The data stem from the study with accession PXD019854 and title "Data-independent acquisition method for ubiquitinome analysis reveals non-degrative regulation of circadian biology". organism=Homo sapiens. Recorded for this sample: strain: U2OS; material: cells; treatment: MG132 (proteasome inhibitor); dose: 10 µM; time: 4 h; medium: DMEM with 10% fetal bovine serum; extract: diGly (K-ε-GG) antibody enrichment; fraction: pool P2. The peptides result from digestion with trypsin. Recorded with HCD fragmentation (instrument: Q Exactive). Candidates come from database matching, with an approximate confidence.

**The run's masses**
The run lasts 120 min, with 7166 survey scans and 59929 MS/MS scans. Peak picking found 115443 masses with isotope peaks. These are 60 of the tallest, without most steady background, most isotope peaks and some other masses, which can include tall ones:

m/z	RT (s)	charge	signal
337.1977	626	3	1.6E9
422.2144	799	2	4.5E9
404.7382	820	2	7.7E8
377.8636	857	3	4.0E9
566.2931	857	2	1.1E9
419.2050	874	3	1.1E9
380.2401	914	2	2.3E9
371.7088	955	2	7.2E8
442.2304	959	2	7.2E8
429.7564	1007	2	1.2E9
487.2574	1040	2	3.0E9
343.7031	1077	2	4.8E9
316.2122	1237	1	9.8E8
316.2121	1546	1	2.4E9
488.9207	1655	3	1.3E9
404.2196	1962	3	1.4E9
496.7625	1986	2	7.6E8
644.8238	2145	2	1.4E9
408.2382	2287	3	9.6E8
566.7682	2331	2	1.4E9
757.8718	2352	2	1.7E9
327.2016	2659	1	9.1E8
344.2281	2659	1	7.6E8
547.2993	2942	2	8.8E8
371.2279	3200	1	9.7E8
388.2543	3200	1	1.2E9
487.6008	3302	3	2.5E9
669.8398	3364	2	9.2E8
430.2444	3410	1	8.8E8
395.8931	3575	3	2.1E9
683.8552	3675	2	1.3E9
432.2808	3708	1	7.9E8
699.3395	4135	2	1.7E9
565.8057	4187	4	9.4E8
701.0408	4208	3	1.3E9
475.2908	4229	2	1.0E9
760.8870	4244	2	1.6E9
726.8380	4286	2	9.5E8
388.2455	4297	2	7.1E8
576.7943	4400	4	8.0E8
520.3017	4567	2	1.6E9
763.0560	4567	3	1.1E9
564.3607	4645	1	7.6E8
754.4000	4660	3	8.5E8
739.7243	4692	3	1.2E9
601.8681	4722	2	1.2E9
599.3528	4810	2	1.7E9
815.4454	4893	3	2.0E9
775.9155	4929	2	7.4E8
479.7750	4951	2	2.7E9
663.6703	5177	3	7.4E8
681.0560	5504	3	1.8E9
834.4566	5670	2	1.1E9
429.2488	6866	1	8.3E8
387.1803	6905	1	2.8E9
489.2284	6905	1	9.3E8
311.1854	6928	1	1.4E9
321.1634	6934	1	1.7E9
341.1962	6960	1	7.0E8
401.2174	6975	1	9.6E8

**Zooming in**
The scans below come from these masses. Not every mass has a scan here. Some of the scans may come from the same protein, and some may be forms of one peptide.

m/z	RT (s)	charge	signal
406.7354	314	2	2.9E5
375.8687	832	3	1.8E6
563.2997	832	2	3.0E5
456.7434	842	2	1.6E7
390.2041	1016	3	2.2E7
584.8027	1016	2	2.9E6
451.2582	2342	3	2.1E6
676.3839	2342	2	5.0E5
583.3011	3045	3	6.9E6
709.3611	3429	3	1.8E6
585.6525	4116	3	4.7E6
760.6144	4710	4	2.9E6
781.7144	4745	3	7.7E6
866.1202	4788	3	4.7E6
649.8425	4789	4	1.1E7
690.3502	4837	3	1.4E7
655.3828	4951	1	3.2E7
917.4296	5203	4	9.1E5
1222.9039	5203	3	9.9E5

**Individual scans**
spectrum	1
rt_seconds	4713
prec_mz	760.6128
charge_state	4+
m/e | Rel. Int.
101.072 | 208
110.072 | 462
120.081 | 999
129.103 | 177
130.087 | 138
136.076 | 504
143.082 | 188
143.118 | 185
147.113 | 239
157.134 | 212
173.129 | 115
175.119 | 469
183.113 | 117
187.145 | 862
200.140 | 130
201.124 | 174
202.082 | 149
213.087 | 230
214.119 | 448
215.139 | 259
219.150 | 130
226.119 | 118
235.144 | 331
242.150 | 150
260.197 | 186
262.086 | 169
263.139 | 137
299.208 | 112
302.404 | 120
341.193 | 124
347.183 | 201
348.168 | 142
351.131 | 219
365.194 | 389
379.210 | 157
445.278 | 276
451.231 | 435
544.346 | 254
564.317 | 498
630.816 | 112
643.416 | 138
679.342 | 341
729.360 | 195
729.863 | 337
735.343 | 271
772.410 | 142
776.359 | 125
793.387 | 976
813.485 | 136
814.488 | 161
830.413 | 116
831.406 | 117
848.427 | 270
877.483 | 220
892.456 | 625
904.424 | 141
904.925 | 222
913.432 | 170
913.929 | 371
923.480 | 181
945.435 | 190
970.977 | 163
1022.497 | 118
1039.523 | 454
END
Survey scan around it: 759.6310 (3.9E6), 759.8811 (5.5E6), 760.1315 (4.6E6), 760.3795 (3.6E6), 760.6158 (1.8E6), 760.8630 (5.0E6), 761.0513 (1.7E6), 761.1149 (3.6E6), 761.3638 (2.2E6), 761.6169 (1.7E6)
Ion assignments:
175.119	y1 +R
451.231	y3 +FE
226.119	y3++
564.317	y4 +I
679.342	y5 +D
793.387	y6 +N
892.456	y7 +V
1039.523	y8 +F
365.194	b3 +QVH
735.343	b7
848.427	b8 +I
1022.497	b10 +SS
776.359	y6-NH3
347.183	b3-H2O
348.168	b3-NH3
830.413	b8-H2O
831.406	b8-NH3
101.072	a1
200.140	a2
173.129	int. IS-CO
183.113	int. IS-H2O
201.124	int. IS
202.082	int. NS
213.087	int. PD
214.119	int. VN
262.086	int. M(+15.99)N
110.072	Imm-H
120.081	Imm-F
Sequence: QVHPDTGISSK(+114.04)AM(+15.99)GIM(+15.99)NSFVNDIFER 90%

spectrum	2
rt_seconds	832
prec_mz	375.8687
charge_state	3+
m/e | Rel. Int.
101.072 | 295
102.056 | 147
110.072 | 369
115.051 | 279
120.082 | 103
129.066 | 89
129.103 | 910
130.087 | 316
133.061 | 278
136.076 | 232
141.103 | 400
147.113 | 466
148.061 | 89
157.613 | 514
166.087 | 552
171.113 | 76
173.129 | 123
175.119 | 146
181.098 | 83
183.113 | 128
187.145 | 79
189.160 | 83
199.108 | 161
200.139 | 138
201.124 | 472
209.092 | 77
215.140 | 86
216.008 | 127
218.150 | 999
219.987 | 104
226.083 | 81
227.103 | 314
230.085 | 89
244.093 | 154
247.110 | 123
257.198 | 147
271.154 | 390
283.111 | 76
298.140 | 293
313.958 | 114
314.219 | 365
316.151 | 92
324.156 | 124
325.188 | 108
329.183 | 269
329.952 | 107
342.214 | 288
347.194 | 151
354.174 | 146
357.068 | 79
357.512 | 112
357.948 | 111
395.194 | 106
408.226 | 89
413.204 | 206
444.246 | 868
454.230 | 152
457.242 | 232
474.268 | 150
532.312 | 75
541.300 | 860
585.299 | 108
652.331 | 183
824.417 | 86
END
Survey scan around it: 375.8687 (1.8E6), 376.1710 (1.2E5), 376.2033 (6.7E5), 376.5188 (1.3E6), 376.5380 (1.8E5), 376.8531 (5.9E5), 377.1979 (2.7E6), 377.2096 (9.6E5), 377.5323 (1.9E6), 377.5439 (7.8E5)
Ion assignments:
147.113	y1 +K
218.150	y2 +A
347.194	y3 +E
444.246	y4 +P
541.300	y5 +P
271.154	y5++
342.214	b2 +K(+114.04)V
457.242	b3 +D
585.299	b4 +Q
129.103	y1-H2O
130.087	y1-NH3
200.139	y2-H2O
201.124	y2-NH3
329.183	y3-H2O
652.331	y6-NH3
325.188	b2-NH3
314.219	a2
199.108	int. PE-CO
209.092	int. PE-H2O
227.103	int. PE
244.093	int. DQ
298.140	int. PEA
324.156	int. PPE
395.194	int. PPEA
101.072	Imm-Q
102.056	Imm-E
Sequence: K(+114.04)VDQPPEAK 99%

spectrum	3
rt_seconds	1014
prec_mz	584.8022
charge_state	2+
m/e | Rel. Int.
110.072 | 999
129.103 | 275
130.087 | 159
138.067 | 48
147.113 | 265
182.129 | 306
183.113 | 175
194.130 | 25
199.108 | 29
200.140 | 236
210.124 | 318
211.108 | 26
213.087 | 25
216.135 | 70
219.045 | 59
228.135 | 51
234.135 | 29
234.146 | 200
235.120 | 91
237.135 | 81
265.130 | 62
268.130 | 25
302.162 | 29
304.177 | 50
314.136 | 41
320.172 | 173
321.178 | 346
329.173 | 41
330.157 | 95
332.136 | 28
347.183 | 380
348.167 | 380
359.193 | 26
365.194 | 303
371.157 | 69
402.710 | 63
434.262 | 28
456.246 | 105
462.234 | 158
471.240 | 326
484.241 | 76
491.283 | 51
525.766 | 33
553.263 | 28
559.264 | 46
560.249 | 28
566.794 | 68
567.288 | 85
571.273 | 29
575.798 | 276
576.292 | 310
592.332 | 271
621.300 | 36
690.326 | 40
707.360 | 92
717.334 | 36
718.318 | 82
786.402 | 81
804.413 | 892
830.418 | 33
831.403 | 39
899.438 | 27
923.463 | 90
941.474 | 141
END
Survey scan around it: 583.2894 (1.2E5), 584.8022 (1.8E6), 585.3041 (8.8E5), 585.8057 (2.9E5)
Ion assignments:
147.113	y1 +K
234.146	y2 +S
321.178	y3 +S
434.262	y4 +I
491.283	y5 +G
592.332	y6 +T
707.360	y7 +D
804.413	y8 +P
402.710	y8++
941.474	y9 +H
471.240	y9++
228.135	b2 +QV
365.194	b3 +H
129.103	y1-H2O
130.087	y1-NH3
216.135	y2-H2O
786.402	y8-H2O
923.463	y9-H2O
462.234	y9-H2O++
210.124	b2-H2O
211.108	b2-NH3
347.183	b3-H2O
348.167	b3-NH3
559.264	b5-H2O
560.249	b5-NH3
717.334	b7-H2O
718.318	b7-NH3
830.418	b8-H2O
831.403	b8-NH3
200.140	a2
575.798	precursor-H2O++
576.292	precursor-NH3++
213.087	int. PD
235.120	int. HP
237.135	int. VH
314.136	int. PDT
359.193	int. TGIS
371.157	int. PDTG
484.241	int. PDTGI
571.273	int. PDTGIS
110.072	Imm-H
Sequence: QVHPDTGISSK 99%

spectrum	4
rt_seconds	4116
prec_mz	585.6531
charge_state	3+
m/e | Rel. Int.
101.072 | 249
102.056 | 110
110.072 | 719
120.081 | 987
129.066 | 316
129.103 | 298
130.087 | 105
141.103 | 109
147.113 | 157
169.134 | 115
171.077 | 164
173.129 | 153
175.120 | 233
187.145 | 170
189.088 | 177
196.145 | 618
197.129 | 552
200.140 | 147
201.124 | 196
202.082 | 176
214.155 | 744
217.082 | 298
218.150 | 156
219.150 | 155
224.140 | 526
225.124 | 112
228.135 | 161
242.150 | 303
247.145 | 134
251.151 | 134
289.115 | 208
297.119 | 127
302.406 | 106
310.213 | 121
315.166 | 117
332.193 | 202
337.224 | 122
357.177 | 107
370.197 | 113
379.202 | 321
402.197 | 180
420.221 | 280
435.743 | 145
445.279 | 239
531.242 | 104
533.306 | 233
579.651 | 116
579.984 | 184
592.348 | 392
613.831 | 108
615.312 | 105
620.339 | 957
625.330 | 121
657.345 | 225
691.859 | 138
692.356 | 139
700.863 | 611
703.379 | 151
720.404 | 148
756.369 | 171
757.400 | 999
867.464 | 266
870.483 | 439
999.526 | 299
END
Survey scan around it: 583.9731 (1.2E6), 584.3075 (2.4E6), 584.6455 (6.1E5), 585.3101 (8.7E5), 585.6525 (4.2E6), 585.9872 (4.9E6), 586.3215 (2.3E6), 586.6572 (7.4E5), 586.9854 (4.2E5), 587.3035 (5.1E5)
Ion assignments:
175.120	y1 +R
420.221	y4 +STG
533.306	y5 +L
620.339	y6 +S
757.400	y7 +H
379.202	y7++
870.483	y8 +L
435.743	y8++
999.526	y9 +E
613.831	y11++ +NL
657.345	y12++ +S
700.863	y13++ +S
242.150	b2 +QL
370.197	y7-H2O++
691.859	y13-H2O++
692.356	y13-NH3++
224.140	b2-H2O
225.124	b2-NH3
337.224	b3-H2O
625.330	b6-H2O
867.464	b8-H2O
703.379	b13-NH3++
101.072	a1
214.155	a2
579.651	precursor-H2O+++
171.077	int. ST-H2O
173.129	int. IS-CO
189.088	int. ST
200.140	int. NL-CO
201.124	int. IS
202.082	int. SN
228.135	int. NL
251.151	int. LH
289.115	int. SSN
315.166	int. SNL
357.177	int. NLE
402.197	int. ISSN
102.056	Imm-E
110.072	Imm-H
579.984	precursor-H2O+++ isotope
Sequence: QLISSNLELHSLSTGR 99%

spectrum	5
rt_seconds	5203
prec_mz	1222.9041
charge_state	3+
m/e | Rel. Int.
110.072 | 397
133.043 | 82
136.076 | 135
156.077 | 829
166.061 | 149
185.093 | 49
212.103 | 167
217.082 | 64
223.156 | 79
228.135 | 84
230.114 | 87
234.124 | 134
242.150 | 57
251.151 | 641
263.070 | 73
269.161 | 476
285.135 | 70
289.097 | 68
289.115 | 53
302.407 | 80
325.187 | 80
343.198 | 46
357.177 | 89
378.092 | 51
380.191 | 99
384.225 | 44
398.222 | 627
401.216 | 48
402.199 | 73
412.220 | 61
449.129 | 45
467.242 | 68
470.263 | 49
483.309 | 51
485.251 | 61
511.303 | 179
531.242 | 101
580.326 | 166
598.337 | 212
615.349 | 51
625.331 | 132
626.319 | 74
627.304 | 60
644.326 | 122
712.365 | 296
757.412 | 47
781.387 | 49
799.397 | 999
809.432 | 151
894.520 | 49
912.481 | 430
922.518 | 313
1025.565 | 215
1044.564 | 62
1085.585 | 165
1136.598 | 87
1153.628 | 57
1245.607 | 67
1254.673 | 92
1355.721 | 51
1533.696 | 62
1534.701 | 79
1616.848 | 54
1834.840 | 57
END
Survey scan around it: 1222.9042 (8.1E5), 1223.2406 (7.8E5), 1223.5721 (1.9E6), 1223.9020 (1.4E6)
Ion assignments:
156.077	y1 +H
269.161	y2 +L
625.331	y5 +NLE
712.365	y6 +S
799.397	y7 +S
912.481	y8 +I
1025.565	y9 +L
1153.628	y10 +Q
1254.673	y11 +T
1355.721	y12 +T
251.151	b2 +IH
398.222	b3 +F
511.303	b4 +I
598.337	b5 +S
809.432	b7 +PN
922.518	b8 +I
1085.585	b9 +Y
1245.607	b10 +C(+57.02)
1533.696	b13 +C(+57.02)GA
380.191	y3-H2O
781.387	y7-H2O
1136.598	y10-NH3
580.326	b5-H2O
223.156	a2
483.309	a4
894.520	a8
185.093	int. SP
212.103	int. PN
217.082	int. DT
228.135	int. NI
230.114	int. TQ
242.150	int. QL
263.070	int. DM(+15.99)
285.135	int. HF
289.097	int. C(+57.02)GA
289.115	int. SSN
325.187	int. PNI
343.198	int. TQL
357.177	int. NLE
378.092	int. C(+57.02)C(+57.02)G
402.199	int. ISSN
412.220	int. ISPN
449.129	int. C(+57.02)C(+57.02)GA
470.263	int. NLEL
485.251	int. HFIS
110.072	Imm-H
133.043	Imm-C(cam)
136.076	Imm-Y
1534.701	b13 isotope
Sequence: IHFISPNIYC(+57.02)C(+57.02)GAGTAADTDM(+15.99)TTQLISSNLELH 99%

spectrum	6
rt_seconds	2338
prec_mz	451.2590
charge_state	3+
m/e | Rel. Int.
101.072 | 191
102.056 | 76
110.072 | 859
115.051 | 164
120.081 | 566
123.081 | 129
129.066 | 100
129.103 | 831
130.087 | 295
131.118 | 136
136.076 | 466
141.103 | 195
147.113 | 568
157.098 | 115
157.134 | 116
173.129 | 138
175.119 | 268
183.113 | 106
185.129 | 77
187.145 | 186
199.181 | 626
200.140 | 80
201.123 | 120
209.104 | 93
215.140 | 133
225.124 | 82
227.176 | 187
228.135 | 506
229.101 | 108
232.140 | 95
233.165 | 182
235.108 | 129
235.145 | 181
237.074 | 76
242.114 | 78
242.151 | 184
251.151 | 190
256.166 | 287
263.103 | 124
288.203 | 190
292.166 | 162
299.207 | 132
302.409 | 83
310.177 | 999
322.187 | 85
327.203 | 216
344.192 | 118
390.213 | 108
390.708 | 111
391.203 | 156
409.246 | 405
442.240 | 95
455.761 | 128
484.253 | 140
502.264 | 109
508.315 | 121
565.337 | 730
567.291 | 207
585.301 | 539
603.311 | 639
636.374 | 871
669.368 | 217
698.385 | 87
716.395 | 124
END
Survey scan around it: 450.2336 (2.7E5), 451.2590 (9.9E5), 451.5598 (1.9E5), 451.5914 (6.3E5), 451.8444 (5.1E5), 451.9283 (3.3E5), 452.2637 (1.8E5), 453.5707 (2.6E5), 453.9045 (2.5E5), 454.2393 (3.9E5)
Ion assignments:
147.113	y1 +K
310.177	y2 +Y
409.246	y3 +V
508.315	y4 +V
565.337	y5 +G
636.374	y6 +A
344.192	b2 +K(+114.04)T
502.264	b4 +GT
603.311	b5 +T
716.395	b6 +I
129.103	y1-H2O
130.087	y1-NH3
292.166	y2-H2O
484.253	b4-H2O
585.301	b5-H2O
698.385	b6-H2O
228.135	int. AGV
242.151	int. IAG
256.166	int. GVV
327.203	int. AGVV
136.076	Imm-Y
Sequence: K(+114.04)TGTTIAGVVYK 99%

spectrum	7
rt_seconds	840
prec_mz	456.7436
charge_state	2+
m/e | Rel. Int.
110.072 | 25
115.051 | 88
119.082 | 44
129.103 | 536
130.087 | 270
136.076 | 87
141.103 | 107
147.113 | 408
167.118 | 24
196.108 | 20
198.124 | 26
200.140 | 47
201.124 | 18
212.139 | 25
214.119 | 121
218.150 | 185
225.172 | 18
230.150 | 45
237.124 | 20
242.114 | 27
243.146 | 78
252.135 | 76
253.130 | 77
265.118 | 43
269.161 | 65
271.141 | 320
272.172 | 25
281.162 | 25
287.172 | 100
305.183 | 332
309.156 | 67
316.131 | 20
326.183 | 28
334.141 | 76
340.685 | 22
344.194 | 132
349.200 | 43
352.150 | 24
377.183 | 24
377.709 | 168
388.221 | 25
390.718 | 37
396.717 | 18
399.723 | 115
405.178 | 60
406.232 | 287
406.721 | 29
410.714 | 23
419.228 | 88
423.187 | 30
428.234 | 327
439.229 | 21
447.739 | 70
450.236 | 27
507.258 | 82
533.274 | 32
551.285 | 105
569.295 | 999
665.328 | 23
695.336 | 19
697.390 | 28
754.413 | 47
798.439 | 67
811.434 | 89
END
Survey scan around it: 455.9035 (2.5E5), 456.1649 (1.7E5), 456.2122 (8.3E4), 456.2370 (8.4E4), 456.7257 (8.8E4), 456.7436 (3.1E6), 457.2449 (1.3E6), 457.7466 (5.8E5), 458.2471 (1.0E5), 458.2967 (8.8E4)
Ion assignments:
147.113	y1 +K
218.150	y2 +A
305.183	y3 +S
406.232	y4 +T
569.295	y5 +Y
811.434	y6 +K(+114.04)
344.194	b2 +TK(+114.04)
507.258	b3 +Y
695.336	b5 +TS
129.103	y1-H2O
130.087	y1-NH3
200.140	y2-H2O
201.124	y2-NH3
287.172	y3-H2O
388.221	y4-H2O
551.285	y5-H2O
326.183	b2-H2O
447.739	precursor-H2O++
237.124	int. YT-CO
265.118	int. YT
334.141	int. YTS-H2O
352.150	int. YTS
423.187	int. YTSA
136.076	Imm-Y
Sequence: TK(+114.04)YTSAK 99%

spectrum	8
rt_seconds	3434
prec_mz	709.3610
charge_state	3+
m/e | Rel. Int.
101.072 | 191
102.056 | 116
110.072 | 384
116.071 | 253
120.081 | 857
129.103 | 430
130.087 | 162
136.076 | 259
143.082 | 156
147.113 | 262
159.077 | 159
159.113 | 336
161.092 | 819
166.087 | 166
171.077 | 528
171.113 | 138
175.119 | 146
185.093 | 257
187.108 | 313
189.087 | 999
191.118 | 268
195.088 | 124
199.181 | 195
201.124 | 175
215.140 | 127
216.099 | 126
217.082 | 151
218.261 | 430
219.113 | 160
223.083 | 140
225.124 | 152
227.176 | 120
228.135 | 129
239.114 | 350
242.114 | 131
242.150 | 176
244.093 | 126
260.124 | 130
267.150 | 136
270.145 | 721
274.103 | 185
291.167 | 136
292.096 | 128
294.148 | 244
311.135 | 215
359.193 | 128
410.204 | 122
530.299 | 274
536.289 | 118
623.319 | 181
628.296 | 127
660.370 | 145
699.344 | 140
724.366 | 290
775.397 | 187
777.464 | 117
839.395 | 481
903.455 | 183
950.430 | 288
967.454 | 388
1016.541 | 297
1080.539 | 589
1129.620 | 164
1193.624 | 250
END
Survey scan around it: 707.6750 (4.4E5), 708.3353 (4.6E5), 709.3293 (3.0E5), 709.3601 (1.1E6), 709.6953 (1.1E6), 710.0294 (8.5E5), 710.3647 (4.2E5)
Ion assignments:
147.113	y1 +K
294.148	y2 +M(+15.99)
536.289	y3 +K(+114.04)
623.319	y4 +S
724.366	y5 +T
839.395	y6 +D
967.454	y7 +Q
1080.539	y8 +L
1193.624	y9 +L
189.087	b2 +TS
129.103	y1-H2O
130.087	y1-NH3
660.370	y5-CH4SO
775.397	y6-CH4SO
903.455	y7-CH4SO
950.430	y7-NH3
1016.541	y8-CH4SO
1129.620	y9-CH4SO
171.077	b2-H2O
270.145	b3-H2O
161.092	a2
242.114	int. SAT-H2O
260.124	int. SAT
274.103	int. SEG
359.193	int. VSAT
101.072	Imm-Q
102.056	Imm-E
Sequence: TSVSATSEGLLLQDTSK(+114.04)M(+15.99)K 99%

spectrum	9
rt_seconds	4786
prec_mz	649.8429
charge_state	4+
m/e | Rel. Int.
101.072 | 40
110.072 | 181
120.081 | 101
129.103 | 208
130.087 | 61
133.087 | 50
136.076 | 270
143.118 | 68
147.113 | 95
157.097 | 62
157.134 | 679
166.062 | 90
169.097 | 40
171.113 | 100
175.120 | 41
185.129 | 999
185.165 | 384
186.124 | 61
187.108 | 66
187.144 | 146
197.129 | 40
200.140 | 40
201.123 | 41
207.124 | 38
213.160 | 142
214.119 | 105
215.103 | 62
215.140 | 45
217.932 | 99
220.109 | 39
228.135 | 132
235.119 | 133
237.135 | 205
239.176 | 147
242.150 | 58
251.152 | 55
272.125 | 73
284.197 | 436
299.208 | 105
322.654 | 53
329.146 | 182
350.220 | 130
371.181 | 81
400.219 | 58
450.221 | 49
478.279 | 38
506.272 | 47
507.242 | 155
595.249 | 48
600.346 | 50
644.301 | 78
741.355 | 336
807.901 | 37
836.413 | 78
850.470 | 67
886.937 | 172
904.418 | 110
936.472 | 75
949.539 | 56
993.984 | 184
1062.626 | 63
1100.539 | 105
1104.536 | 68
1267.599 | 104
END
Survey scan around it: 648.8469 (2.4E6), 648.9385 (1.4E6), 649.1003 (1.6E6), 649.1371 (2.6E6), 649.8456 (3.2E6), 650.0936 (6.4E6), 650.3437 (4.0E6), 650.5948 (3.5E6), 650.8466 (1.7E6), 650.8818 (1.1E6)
Ion assignments:
147.113	y1 +K
450.221	y4 +STD
507.242	y5 +G
644.301	y6 +H
322.654	y6++
741.355	y7 +P
371.181	y7++
904.418	y8 +Y
1104.536	y10 +SI
1267.599	y11 +Y
807.901	y14++ +PHL
836.413	y15++ +G
886.937	y16++ +T
936.472	y17++ +V
993.984	y18++ +D
1100.539	y21++ +GGV
185.129	b2 +AL
284.197	b3 +V
129.103	y1-H2O
130.087	y1-NH3
157.134	a2
143.118	int. LG-CO
157.097	int. GV
171.113	int. LG
185.165	int. LV-CO
187.108	int. VD-CO
201.123	int. VT
207.124	int. PH-CO
213.160	int. LV
214.119	int. GGV
215.103	int. VD
228.135	int. LGG
235.119	int. PH
251.152	int. HL
272.125	int. GVD
329.146	int. GGVD
595.249	int. PHGSTD
110.072	Imm-H
136.076	Imm-Y
Sequence: ALVLGGVDVTGPHLYSIYPHGSTDK 99%

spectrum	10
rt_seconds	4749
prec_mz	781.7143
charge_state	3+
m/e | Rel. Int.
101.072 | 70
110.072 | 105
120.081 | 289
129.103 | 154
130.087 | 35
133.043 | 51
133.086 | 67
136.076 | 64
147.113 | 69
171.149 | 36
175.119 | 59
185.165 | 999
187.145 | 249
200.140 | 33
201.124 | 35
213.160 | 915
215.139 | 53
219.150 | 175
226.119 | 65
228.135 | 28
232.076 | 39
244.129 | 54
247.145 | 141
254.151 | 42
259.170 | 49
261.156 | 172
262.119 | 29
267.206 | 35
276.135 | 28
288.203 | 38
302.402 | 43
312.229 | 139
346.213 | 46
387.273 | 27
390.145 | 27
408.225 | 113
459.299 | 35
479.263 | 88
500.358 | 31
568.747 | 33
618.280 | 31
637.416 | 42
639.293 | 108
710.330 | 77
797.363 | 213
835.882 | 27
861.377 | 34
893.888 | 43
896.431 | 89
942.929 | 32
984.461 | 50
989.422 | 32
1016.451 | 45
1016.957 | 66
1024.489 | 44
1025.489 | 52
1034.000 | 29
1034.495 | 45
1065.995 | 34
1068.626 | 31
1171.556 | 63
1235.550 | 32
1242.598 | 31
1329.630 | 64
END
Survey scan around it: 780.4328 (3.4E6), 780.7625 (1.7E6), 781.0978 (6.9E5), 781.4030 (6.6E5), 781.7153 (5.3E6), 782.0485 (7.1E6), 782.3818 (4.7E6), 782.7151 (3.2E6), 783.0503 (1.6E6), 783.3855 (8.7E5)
Ion assignments:
147.113	y1 +K
261.156	y2 +N
408.225	y3 +F
479.263	y4 +A
639.293	y5 +C(+57.02)
710.330	y6 +A
797.363	y7 +S
896.431	y8 +V
1024.489	y9 +Q
1171.556	y10 +F
1242.598	y11 +A
1329.630	y12 +S
835.882	y15++ +M(+15.99)GH
942.929	y17++ +VD
1016.451	y18++ +F
1065.995	y19++ +V
213.160	b2 +IV
312.229	b3 +V
459.299	b4 +F
129.103	y1-H2O
130.087	y1-NH3
244.129	y2-NH3
984.461	y18-CH4SO++
1034.000	y19-CH4SO++
185.165	a2
200.140	int. QV-CO
219.150	int. VF-CO
228.135	int. QV
232.076	int. AC(+57.02)
247.145	int. VF
262.119	int. FN
276.135	int. FQ
346.213	int. VVF
390.145	int. SAC(+57.02)A
101.072	Imm-Q
110.072	Imm-H
120.081	Imm-F
133.043	Imm-C(cam)
1016.957	y18++ isotope
1025.489	y9 isotope
1034.495	y19-CH4SO++ isotope
Sequence: IVVFVDM(+15.99)GHSAFQVSAC(+57.02)AFNK 99%

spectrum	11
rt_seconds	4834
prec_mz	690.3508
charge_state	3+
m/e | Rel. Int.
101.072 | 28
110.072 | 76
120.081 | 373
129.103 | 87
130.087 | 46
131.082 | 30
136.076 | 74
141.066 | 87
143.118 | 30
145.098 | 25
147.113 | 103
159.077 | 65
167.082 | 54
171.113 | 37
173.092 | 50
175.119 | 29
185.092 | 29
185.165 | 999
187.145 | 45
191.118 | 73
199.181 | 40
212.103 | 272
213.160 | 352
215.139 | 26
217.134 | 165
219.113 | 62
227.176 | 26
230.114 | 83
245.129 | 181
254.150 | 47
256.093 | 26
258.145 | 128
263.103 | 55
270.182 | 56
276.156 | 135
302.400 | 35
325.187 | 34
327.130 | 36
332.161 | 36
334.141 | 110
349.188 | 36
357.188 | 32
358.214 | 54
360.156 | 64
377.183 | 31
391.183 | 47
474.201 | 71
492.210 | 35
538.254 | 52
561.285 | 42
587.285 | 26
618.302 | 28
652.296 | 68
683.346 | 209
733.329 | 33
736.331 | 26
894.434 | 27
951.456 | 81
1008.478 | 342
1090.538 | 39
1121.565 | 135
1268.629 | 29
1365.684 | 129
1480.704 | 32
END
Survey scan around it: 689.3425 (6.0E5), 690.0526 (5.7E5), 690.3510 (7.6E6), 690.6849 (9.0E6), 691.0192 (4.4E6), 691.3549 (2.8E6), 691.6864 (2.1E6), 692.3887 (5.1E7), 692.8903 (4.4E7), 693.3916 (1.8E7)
Ion assignments:
147.113	y1 +K
276.156	y2 +E
391.183	y3 +D
538.254	y4 +F
652.296	y5 +N
894.434	y6 +K(+114.04)
951.456	y7 +G
1008.478	y8 +G
1121.565	y9 +L
561.285	y9++
1268.629	y10 +F
1365.684	y11 +P
683.346	y11++
1480.704	y12 +D
213.160	b2 +VL
270.182	b3 +G
129.103	y1-H2O
130.087	y1-NH3
258.145	y2-H2O
185.165	a2
131.082	int. GT-CO
141.066	int. GT-H2O
143.118	int. LG-CO
145.098	int. TA-CO
159.077	int. GT
171.113	int. LG
173.092	int. TA
191.118	int. AF-CO
212.103	int. GTA-H2O
217.134	int. PF-CO
219.113	int. AF
230.114	int. GTA
245.129	int. PF
263.103	int. FD
334.141	int. AFD
357.188	int. K(+114.04)N
358.214	int. PFL
360.156	int. FDP
377.183	int. GTAF
120.081	Imm-F
Sequence: VLGTAFDPFLGGK(+114.04)NFDEK 99%

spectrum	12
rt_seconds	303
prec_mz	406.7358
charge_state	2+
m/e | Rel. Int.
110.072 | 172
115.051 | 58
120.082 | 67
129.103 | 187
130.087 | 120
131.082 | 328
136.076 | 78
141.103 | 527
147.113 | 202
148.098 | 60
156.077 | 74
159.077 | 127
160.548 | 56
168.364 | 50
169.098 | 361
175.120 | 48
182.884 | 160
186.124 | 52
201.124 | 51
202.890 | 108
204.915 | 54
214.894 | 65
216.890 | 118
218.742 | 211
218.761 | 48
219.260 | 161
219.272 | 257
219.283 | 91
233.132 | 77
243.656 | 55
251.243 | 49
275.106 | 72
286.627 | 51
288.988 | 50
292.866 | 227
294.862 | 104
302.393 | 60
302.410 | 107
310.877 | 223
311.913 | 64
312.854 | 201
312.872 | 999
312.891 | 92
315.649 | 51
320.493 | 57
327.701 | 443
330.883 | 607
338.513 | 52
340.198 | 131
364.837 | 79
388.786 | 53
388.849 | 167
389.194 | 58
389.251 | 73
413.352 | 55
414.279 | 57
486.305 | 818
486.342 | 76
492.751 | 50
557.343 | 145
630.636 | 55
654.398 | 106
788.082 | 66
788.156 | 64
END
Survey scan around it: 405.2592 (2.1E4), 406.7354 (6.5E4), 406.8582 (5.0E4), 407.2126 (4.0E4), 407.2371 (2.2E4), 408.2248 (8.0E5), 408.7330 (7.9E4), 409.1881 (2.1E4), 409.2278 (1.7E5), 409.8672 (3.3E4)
Ion assignments:
147.113	y1 +K
389.251	y2 +K(+114.04)
486.305	y3 +P
557.343	y4 +A
654.398	y5 +P
327.701	y5++
159.077	b2 +SA
129.103	y1-H2O
130.087	y1-NH3
131.082	a2
Sequence: SAPAPK(+114.04)K 99%

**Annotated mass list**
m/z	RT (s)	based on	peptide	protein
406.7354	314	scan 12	SAPAPK(+114.04)K	H2BC11 (or a close relative)
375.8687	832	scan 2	K(+114.04)VDQPPEAK	HSPH1
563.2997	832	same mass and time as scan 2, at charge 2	K(+114.04)VDQPPEAK	HSPH1
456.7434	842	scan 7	TK(+114.04)YTSAK	H2BC11 (or a close relative)
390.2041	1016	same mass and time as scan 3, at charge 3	QVHPDTGISSK	H2BC11 (or a close relative)
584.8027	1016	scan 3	QVHPDTGISSK	H2BC11 (or a close relative)
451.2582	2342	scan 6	K(+114.04)TGTTIAGVVYK	PSMB7
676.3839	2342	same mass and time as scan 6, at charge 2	K(+114.04)TGTTIAGVVYK	PSMB7
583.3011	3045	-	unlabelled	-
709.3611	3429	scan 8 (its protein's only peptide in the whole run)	TSVSATSEGLLLQDTSK(+114.04)M(+15.99)K	ABHD18 (rests on one peptide)
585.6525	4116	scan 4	QLISSNLELHSLSTGR	PSMB7
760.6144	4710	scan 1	QVHPDTGISSK(+114.04)AM(+15.99)GIM(+15.99)NSFVNDIFER	H2BC11 (or a close relative)
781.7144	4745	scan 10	IVVFVDM(+15.99)GHSAFQVSAC(+57.02)AFNK	HSPH1
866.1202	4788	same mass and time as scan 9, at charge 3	ALVLGGVDVTGPHLYSIYPHGSTDK	PSMB7
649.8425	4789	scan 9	ALVLGGVDVTGPHLYSIYPHGSTDK	PSMB7
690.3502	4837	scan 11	VLGTAFDPFLGGK(+114.04)NFDEK	HSPH1
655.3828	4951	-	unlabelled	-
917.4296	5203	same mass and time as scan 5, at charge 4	IHFISPNIYC(+57.02)C(+57.02)GAGTAADTDM(+15.99)TTQLISSNLELH	PSMB7
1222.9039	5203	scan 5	IHFISPNIYC(+57.02)C(+57.02)GAGTAADTDM(+15.99)TTQLISSNLELH	PSMB7

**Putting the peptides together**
- Scans 1, 3, 7 and 12: 4 peptides of Histone H2B type 1-J (H2BC11, P06899). These scans cover residues 7-13, 48-73 and 120-126 of its 126 residues. Each could also come from a close relative.
- Scans 2, 10 and 11: 3 peptides of Heat shock protein 105 kDa (HSPH1, Q92598). These scans cover residues 197-217, 222-239 and 577-585 of its 858 residues.
- Scans 4, 5, 6 and 9: 4 peptides of Proteasome subunit beta type-7 (PSMB7, Q99436). These scans cover residues 41-52, 77-115 and 140-164 of its 277 residues.